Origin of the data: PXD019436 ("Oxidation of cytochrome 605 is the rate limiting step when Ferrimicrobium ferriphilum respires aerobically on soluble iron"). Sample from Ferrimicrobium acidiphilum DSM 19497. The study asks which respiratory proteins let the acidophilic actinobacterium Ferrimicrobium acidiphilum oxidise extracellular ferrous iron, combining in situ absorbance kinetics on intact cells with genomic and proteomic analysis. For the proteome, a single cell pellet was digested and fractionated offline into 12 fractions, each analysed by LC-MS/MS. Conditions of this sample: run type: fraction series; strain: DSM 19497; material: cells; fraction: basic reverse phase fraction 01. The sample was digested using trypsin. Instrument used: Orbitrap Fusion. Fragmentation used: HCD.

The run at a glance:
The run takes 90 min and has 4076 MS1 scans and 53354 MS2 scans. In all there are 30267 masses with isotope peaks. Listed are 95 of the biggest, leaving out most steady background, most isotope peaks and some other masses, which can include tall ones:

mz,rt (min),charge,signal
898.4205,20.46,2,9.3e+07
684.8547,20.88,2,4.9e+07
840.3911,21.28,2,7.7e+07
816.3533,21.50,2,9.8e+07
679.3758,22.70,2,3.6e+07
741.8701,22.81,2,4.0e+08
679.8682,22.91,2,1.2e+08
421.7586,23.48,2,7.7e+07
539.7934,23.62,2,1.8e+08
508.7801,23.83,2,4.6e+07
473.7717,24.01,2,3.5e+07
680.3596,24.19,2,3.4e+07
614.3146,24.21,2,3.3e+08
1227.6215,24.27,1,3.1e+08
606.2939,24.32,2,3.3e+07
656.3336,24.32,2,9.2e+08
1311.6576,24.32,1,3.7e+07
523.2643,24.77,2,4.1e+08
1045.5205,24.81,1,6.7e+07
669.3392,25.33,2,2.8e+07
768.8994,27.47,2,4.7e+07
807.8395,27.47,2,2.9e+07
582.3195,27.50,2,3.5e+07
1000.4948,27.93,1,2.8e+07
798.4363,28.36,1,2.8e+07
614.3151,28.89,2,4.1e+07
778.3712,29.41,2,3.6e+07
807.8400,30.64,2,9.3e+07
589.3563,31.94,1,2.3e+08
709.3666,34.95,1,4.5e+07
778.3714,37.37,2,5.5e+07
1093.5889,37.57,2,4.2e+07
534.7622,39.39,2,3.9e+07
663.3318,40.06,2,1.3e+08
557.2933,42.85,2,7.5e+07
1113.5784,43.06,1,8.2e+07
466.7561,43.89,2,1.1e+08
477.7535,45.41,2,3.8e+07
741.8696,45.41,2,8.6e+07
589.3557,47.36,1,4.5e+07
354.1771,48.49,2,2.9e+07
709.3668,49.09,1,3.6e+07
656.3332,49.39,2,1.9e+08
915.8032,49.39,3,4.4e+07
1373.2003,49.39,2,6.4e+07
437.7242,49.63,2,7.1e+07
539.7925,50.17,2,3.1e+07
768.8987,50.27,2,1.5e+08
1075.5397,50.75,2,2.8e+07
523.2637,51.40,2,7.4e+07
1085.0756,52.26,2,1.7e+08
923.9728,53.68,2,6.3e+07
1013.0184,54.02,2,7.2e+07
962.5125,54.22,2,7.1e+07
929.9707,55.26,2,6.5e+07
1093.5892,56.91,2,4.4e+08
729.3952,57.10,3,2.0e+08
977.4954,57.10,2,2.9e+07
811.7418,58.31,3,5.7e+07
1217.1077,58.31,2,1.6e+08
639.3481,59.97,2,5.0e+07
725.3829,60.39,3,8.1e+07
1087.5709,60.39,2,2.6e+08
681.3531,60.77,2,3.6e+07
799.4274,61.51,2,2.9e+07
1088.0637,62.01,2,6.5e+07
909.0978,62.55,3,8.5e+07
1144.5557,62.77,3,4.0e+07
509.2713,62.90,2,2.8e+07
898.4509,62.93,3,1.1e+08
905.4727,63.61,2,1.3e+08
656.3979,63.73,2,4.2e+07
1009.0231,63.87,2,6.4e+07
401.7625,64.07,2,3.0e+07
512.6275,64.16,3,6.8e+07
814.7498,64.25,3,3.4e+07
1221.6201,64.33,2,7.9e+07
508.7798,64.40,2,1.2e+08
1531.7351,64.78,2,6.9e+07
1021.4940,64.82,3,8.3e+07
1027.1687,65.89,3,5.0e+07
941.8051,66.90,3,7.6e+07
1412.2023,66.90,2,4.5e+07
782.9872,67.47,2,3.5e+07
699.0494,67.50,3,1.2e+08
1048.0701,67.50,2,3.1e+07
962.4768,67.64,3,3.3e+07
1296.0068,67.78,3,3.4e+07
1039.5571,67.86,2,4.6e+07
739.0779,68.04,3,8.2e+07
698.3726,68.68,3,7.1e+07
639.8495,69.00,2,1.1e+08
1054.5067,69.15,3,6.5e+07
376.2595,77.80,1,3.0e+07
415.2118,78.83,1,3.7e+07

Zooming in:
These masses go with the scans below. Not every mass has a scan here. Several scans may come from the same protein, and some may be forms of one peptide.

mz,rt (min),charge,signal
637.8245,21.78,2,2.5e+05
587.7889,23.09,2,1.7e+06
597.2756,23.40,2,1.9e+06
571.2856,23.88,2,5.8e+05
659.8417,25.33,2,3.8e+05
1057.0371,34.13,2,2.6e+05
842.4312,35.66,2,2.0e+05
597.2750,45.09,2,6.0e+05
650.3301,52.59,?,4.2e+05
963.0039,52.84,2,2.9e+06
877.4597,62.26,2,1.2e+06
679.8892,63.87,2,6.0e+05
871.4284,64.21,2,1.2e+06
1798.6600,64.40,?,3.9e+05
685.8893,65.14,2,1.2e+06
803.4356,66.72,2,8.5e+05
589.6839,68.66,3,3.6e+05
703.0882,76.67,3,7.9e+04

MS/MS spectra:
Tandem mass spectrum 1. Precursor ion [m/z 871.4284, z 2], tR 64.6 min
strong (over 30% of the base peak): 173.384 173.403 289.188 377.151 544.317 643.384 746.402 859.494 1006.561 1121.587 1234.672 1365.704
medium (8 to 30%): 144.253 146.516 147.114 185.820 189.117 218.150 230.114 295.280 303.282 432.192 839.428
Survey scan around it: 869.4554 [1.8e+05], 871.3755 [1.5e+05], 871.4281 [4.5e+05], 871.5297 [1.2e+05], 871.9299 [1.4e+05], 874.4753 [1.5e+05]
Assignments:
147.114 → y1+
218.150 → y2+
230.114 → b3+
289.188 → y3+
377.151 → b4+
746.402 → y8+
839.428 → p-CH4SO++
859.494 → y9+
1006.561 → y10+
1121.587 → y11+
1234.672 → y12+
1365.704 → y13+
Best hit: SAAM[Oxidation]MLDFLGDTAIAAK
ID confidence: almost certain, 98%
From: 3-isopropylmalate dehydrogenase (leuB, A0A0D8FWL2)

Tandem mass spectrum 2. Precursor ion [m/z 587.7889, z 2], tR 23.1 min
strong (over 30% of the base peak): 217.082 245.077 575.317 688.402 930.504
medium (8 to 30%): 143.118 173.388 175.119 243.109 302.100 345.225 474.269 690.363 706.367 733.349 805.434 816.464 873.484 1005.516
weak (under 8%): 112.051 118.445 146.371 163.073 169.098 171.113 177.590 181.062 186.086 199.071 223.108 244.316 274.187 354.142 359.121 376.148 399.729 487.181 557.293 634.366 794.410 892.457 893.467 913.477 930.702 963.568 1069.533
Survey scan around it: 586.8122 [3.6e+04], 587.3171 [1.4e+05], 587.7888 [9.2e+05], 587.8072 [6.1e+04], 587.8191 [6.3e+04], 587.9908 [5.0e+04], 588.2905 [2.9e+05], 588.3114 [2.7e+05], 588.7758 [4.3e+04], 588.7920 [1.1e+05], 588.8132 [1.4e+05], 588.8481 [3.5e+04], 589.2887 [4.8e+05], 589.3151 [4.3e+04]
Assignments:
143.118 → AV-CO internal
171.113 → AV internal
175.119 → y1+
186.086 → GQ internal
217.082 → a2+
243.109 → GGQ internal
245.077 → b2+
274.187 → y2+
302.100 → b3+
345.225 → y3+
359.121 → b4+
399.729 → y7-H2O++
474.269 → y4+
487.181 → b5+
575.317 → y5+
688.402 → y6+
816.464 → y7+
873.484 → y8+
913.477 → y9-NH3+
930.504 → y9+
Best hit: DEGGQLTEAVR
ID confidence: almost certain, 99%
From: Chaperone protein ClpB (clpB, A0A0D8FVV8)

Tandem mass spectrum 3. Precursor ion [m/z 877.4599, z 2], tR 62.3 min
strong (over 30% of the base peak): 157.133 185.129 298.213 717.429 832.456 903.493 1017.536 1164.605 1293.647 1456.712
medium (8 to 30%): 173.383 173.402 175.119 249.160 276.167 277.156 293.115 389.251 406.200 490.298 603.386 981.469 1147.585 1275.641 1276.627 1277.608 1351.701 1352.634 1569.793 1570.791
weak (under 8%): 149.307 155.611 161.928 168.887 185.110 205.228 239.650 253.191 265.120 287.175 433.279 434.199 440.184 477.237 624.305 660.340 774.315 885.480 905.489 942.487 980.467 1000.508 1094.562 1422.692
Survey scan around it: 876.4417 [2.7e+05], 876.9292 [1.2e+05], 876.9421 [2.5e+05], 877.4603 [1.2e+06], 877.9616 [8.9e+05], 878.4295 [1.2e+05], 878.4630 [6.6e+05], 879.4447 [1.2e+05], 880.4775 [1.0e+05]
Assignments:
157.133 → a2+
175.119 → y1+
185.129 → b2+
249.160 → LY-CO internal
265.120 → YE-CO internal
276.167 → y2+
277.156 → LY internal
293.115 → YE internal
298.213 → b3+
389.251 → y3+
406.200 → LYE internal
440.184 → YEF internal
490.298 → y4+
603.386 → y5+
717.429 → y6+
832.456 → y7+
885.480 → y8-H2O+
903.493 → y8+
1000.508 → y9-NH3+
1017.536 → y9+
1147.585 → y10-NH3+
1164.605 → y10+
1275.641 → y11-H2O+
1276.627 → y11-NH3+
1293.647 → y11+
1456.712 → y12+
1569.793 → y13+
1570.791 → y13+ isotope
Best hit: AILYEFNADNLTLTR
ID confidence: almost certain, 99%
From: Uncharacterized protein (FEAC_22360, A0A0D8FUV7)

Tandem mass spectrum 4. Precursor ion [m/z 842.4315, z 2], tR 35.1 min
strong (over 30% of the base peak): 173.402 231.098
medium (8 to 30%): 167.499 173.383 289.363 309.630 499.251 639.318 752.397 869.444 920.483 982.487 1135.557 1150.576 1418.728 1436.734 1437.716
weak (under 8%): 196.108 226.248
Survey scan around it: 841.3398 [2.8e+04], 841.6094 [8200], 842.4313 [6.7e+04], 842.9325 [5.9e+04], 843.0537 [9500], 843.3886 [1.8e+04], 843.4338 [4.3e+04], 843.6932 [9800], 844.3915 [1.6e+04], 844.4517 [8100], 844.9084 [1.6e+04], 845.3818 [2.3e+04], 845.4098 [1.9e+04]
Assignments: no assignments
Best hit: no reliable match

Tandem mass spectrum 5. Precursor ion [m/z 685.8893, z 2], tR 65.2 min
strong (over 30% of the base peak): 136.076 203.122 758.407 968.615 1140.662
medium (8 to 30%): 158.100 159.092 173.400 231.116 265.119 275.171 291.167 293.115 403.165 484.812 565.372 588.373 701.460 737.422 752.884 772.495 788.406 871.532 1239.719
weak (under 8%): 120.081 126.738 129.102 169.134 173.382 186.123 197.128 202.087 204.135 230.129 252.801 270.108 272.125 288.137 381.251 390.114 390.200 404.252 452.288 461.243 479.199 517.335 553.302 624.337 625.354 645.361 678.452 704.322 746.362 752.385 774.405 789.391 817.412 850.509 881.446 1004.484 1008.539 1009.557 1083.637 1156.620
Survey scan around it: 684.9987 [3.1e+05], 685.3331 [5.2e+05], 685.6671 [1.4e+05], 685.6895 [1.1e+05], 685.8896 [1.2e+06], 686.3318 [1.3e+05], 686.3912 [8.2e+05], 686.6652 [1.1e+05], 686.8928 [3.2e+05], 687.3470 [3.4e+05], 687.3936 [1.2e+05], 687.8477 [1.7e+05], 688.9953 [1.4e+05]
Assignments:
129.102 → y1-H2O+
169.134 → PV-CO internal
186.123 → y2-H2O+
197.128 → PV internal
203.122 → a2+
204.135 → y2+
231.116 → b2+
270.108 → GDP internal
272.125 → VGD internal
288.137 → b3+
291.167 → y3+
381.251 → PVAI internal
403.165 → b4+
404.252 → y4+
452.288 → PVAIA internal
484.812 → y10++
517.335 → y5+
565.372 → PVAIAL internal
588.373 → y6+
701.460 → y7+
772.495 → y8+
968.615 → y10+
1083.637 → y11+
1140.662 → y12+
Best hit: MVGDPVAIALLSGK
ID confidence: almost certain, 99%
From: Chaperone protein ClpB (clpB, A0A0D8FVV8)

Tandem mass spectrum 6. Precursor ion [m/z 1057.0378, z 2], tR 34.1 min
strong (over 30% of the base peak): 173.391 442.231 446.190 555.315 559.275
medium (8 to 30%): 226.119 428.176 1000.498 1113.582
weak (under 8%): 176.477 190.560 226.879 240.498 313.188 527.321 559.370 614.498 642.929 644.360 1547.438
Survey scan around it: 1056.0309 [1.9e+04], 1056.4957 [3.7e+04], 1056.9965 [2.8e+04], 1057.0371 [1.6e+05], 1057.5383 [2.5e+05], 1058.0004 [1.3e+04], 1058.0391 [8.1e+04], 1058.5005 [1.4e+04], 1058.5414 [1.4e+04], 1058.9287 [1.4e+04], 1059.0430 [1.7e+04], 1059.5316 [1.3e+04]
Assignments: no assignments
Best hit: no peptide assigned

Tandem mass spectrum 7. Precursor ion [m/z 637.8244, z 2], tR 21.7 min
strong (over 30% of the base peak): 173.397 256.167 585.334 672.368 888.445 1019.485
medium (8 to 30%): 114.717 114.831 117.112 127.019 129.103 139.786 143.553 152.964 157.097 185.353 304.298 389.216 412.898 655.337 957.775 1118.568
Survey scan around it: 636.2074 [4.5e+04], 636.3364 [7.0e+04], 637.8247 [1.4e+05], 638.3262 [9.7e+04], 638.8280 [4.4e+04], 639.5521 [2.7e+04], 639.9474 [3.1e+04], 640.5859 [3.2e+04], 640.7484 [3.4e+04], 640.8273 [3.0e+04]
Assignments:
129.103 → a2+
157.097 → b2+
256.167 → b3+
389.216 → y3+
585.334 → y5+
655.337 → y6-NH3+
672.368 → y6+
888.445 → y8+
1019.485 → y9+
Best hit: GVVMSESPVNQK
ID confidence: almost certain, 99%
From: non-specific serine/threonine protein kinase (spk1, A0A0D8FWM5)

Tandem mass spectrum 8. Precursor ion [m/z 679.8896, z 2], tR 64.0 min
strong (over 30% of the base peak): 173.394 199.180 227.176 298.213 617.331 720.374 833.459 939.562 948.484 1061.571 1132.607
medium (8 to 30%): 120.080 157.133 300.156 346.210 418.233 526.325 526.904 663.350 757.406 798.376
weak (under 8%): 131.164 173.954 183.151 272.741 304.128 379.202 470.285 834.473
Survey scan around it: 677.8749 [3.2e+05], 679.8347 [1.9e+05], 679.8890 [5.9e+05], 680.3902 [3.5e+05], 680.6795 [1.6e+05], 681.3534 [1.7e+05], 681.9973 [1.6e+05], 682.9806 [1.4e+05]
Assignments:
199.180 → a2+
227.176 → b2+
298.213 → b3+
300.156 → ALD internal
346.210 → y4+
526.325 → b5+
663.350 → y7+
720.374 → y8+
833.459 → y9+
948.484 → y10+
1061.571 → y11+
1132.607 → y12+
Best hit: LIALDLGSMVAGAK
ID confidence: almost certain, 99%
From: Chaperone protein ClpB (clpB, A0A0D8FVV8)

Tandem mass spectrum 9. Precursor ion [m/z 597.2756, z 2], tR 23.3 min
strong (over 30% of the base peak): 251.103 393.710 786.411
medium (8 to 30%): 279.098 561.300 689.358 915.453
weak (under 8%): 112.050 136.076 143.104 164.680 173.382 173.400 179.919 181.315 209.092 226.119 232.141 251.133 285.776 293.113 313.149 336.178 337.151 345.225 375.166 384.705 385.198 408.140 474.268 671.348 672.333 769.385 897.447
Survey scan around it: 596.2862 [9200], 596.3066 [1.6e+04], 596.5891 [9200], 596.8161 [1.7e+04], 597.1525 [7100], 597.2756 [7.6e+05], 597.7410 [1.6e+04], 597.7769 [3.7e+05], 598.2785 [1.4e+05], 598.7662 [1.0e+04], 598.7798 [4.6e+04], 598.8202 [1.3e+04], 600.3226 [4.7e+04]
Assignments: no assignments
Best hit: no peptide assigned

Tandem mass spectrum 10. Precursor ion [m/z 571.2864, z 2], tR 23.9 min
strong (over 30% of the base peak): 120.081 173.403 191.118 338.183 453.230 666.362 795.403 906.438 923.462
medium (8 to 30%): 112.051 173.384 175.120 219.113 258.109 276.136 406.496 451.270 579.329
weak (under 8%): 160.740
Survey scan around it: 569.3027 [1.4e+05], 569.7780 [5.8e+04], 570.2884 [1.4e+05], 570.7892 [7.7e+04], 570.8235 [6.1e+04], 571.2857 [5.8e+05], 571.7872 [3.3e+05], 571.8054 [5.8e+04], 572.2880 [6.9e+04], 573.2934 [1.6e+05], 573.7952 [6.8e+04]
Assignments:
120.081 → imm(F)
175.120 → y1+
191.118 → a2+
219.113 → b2+
258.109 → QE internal
276.136 → FQ internal
338.183 → y2+
451.270 → y3+
453.230 → y7-H2O++
579.329 → y4+
666.362 → y5+
795.403 → y6+
906.438 → y7-NH3+
923.462 → y7+
Best hit: AFQESQIYR
ID confidence: almost certain, 99%
From: Glucose-6-phosphate 1-dehydrogenase (zwf1, A0A0D8FXE6)

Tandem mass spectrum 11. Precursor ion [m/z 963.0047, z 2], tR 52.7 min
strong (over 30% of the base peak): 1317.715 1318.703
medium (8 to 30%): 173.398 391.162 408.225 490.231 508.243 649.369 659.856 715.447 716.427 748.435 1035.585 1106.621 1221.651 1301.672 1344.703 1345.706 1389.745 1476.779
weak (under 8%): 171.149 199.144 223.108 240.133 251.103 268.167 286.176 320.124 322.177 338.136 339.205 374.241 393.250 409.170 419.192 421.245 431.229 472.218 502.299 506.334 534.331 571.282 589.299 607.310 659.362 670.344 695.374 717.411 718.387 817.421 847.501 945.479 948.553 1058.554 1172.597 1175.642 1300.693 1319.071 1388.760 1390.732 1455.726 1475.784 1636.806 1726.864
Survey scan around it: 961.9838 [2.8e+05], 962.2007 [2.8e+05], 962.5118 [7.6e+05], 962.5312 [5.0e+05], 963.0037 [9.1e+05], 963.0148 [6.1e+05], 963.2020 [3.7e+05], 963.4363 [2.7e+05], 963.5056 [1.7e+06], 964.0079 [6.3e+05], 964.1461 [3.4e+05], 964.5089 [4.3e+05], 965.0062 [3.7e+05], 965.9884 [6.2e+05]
Assignments: no assignments
Best hit: unknown

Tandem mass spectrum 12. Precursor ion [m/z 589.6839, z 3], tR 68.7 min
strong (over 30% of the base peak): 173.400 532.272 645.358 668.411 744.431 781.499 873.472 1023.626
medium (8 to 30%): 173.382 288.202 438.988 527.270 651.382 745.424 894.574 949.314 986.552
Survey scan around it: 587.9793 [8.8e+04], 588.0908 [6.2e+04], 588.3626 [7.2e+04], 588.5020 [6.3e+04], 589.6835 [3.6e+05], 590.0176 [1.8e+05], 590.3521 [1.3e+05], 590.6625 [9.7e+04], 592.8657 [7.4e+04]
Assignments:
288.202 → y2+
532.272 → y4+
645.358 → y5+
651.382 → b6-NH3+
668.411 → b6+
744.431 → y6+
781.499 → b7+
873.472 → y7+
894.574 → b8+
986.552 → y8+
1023.626 → b9+
Best hit: KLQAQVLLEVIDEIR
ID confidence: almost certain, 99%
From: Inositol-1-monophosphatase (suhB2, A0A0D8FYG9)

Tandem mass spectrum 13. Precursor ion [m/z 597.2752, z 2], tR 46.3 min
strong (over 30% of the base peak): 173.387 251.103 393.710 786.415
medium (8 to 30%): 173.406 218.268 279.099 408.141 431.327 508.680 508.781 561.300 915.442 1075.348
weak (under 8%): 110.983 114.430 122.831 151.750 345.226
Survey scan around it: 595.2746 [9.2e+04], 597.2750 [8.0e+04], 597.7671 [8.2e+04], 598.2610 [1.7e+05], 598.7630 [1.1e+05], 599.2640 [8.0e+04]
Assignments: no assignments
Best hit: unknown

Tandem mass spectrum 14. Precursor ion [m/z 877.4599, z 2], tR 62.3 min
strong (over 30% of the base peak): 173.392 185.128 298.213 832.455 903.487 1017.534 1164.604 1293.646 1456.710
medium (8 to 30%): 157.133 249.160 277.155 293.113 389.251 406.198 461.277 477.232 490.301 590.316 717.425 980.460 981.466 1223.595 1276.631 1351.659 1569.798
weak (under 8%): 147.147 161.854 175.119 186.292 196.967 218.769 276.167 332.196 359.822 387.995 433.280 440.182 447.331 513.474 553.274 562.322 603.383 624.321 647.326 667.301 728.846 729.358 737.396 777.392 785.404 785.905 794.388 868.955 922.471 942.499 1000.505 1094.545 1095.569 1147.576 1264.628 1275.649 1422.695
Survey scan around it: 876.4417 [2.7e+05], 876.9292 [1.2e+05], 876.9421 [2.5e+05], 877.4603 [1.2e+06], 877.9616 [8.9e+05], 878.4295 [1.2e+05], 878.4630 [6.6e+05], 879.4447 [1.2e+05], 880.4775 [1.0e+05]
Same precursor as scan 3 and at about the same time. The peaks in common include that scan's y6+, y7+, y8+, y9+, y10+, y11+, y12+ and y13+.
Assignments:
157.133 → a2+
175.119 → y1+
185.128 → b2+
249.160 → LY-CO internal
276.167 → y2+
277.155 → LY internal
293.113 → YE internal
298.213 → b3+
389.251 → y3+
406.198 → LYE internal
433.280 → a4+
440.182 → YEF internal
461.277 → b4+
490.301 → y4+
562.322 → a5+
590.316 → b5+
603.383 → y5+
647.326 → y11++
717.425 → y6+
737.396 → b6+
785.404 → y13++
785.905 → y13++ isotope
832.455 → y7+
868.955 → p-NH3++
903.487 → y8+
922.471 → b8+
1000.505 → y9-NH3+
1017.534 → y9+
1147.576 → y10-NH3+
1164.604 → y10+
1264.628 → b11+
1275.649 → y11-H2O+
1276.631 → y11-NH3+
1293.646 → y11+
1456.710 → y12+
1569.798 → y13+
Best hit: AILYEFNADNLTLTR
ID confidence: almost certain, 99%
From: Uncharacterized protein (FEAC_22360, A0A0D8FUV7)

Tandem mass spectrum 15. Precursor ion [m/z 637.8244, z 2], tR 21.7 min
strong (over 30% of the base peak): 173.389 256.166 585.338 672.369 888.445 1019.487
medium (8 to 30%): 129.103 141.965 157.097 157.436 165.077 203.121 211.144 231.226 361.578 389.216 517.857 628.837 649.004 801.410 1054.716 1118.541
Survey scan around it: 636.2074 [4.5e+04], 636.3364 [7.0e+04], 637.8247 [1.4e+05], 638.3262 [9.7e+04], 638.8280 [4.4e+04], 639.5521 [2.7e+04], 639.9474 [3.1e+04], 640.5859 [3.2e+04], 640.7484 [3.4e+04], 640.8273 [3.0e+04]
Same precursor as scan 7 and at about the same time. Shared peaks include scan 7's b2+, b3+, y3+, y5+, y6+, y8+ and y9+.
Assignments:
129.103 → a2+
157.097 → b2+
256.166 → b3+
389.216 → y3+
585.338 → y5+
672.369 → y6+
801.410 → y7+
888.445 → y8+
1019.487 → y9+
1118.541 → y10+
Best hit: GVVMSESPVNQK
ID confidence: almost certain, 99%
From: non-specific serine/threonine protein kinase (spk1, A0A0D8FWM5)

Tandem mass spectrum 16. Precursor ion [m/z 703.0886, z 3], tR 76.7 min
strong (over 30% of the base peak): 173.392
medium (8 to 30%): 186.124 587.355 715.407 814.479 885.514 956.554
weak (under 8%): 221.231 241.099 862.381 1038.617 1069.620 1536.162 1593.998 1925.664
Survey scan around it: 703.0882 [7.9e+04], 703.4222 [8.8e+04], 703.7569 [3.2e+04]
Assignments:
186.124 → a2+
587.355 → y5+
715.407 → y6+
814.479 → y7+
885.514 → y8+
956.554 → y9+
1038.617 → b10+
1069.620 → y10+
Best hit: NVATIIAIELLAAVQGIELR
ID confidence: highly likely, 90%
From: Histidine ammonia-lyase (hutH, A0A0D8FXW1)

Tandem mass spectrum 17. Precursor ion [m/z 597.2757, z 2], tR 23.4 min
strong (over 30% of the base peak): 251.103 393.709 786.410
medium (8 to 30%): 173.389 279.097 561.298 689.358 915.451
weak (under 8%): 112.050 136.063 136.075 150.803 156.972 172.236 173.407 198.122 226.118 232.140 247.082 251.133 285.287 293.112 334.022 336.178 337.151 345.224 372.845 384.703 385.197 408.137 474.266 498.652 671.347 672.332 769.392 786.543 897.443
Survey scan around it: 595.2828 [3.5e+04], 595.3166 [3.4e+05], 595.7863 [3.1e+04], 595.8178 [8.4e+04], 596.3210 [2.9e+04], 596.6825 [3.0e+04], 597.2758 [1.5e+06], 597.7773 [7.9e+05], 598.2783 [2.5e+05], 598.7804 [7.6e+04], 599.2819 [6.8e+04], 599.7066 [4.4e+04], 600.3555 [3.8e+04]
Assignments: no assignments
Best hit: no confident match

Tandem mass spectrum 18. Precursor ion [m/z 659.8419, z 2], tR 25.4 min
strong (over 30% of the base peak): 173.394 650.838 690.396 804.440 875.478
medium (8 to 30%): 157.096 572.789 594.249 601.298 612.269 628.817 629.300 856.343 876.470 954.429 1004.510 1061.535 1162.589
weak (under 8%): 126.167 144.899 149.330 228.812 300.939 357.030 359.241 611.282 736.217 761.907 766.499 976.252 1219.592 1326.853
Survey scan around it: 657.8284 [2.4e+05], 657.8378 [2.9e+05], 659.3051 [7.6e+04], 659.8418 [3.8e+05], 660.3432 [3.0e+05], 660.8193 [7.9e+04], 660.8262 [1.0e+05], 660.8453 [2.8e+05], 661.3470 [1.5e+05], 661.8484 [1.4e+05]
Assignments:
157.096 → b2+
359.241 → y3+
572.789 → y11-H2O++
601.298 → y12-H2O++
611.282 → b7-H2O+
612.269 → b7-NH3+
629.300 → b7+
650.838 → p-H2O++
690.396 → y6+
804.440 → y7+
875.478 → y8+
1004.510 → y9+
1061.535 → y10+
1162.589 → y11+
1219.592 → y12+
Best hit: VGTGEANPYAAIR
ID confidence: almost certain, 99%
From: 3-isopropylmalate dehydrogenase (leuB, A0A0D8FWL2)

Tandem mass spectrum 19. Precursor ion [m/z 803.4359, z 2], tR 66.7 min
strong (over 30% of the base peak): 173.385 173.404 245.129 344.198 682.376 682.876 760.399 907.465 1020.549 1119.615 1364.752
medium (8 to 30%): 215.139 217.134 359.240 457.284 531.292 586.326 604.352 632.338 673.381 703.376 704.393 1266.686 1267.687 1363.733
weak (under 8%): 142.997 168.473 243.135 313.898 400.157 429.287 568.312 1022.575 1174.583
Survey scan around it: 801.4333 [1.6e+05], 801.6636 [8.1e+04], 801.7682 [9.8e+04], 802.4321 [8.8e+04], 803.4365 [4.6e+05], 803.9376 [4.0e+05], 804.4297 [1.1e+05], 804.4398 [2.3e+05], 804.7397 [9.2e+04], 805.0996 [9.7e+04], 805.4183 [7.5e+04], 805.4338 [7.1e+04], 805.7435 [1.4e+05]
Assignments:
215.139 → a2+
217.134 → PF-CO internal
243.135 → b2+
245.129 → PF internal
344.198 → PFV internal
359.240 → y3+
457.284 → IPFV internal
531.292 → y5+
568.312 → b5-H2O+
586.326 → b5+
604.352 → PFVLF internal
632.338 → y6+
682.376 → y13++
682.876 → y13++ isotope
703.376 → y7+
760.399 → y8+
907.465 → y9+
1020.549 → y10+
1119.615 → y11+
1266.686 → y12+
1267.687 → y12+ isotope
1363.733 → y13+
Best hit: EIPFVLFGATGDLAR
ID confidence: almost certain, 99%
From: Glucose-6-phosphate 1-dehydrogenase (zwf1, A0A0D8FXE6)

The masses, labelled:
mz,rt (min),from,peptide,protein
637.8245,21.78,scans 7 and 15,GVVMSESPVNQK,spk1
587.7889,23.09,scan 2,DEGGQLTEAVR,clpB
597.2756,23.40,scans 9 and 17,unassigned,-
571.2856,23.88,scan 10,AFQESQIYR,zwf1
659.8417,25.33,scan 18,VGTGEANPYAAIR,leuB
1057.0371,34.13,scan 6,unassigned,-
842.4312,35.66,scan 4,unassigned,-
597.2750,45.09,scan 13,unassigned,-
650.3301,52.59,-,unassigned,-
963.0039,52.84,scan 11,unassigned,-
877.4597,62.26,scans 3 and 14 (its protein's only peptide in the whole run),AILYEFNADNLTLTR,Uncharacterized protein (A0A0D8FUV7) (rests on one peptide)
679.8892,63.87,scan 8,LIALDLGSMVAGAK,clpB
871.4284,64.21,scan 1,SAAM[Oxidation]MLDFLGDTAIAAK,leuB
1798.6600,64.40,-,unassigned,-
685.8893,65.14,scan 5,MVGDPVAIALLSGK,clpB
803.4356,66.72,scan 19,EIPFVLFGATGDLAR,zwf1
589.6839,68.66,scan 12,KLQAQVLLEVIDEIR,suhB2
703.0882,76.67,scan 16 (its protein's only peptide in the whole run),NVATIIAIELLAAVQGIELR,hutH (rests on one peptide)

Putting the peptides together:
- Scans 1 and 18: 2 peptides of 3-isopropylmalate dehydrogenase (leuB, A0A0D8FWL2). These scans cover residues 282-311 of its 339 residues.
- Scans 2, 5 and 8: 3 peptides of Chaperone protein ClpB (clpB, A0A0D8FVV8). These scans cover residues 225-238, 648-658 and 794-807 of its 826 residues.
- Scans 10 and 19: 2 peptides of Glucose-6-phosphate 1-dehydrogenase (zwf1, A0A0D8FXE6). These scans cover residues 3-17 and 155-163 of its 455 residues.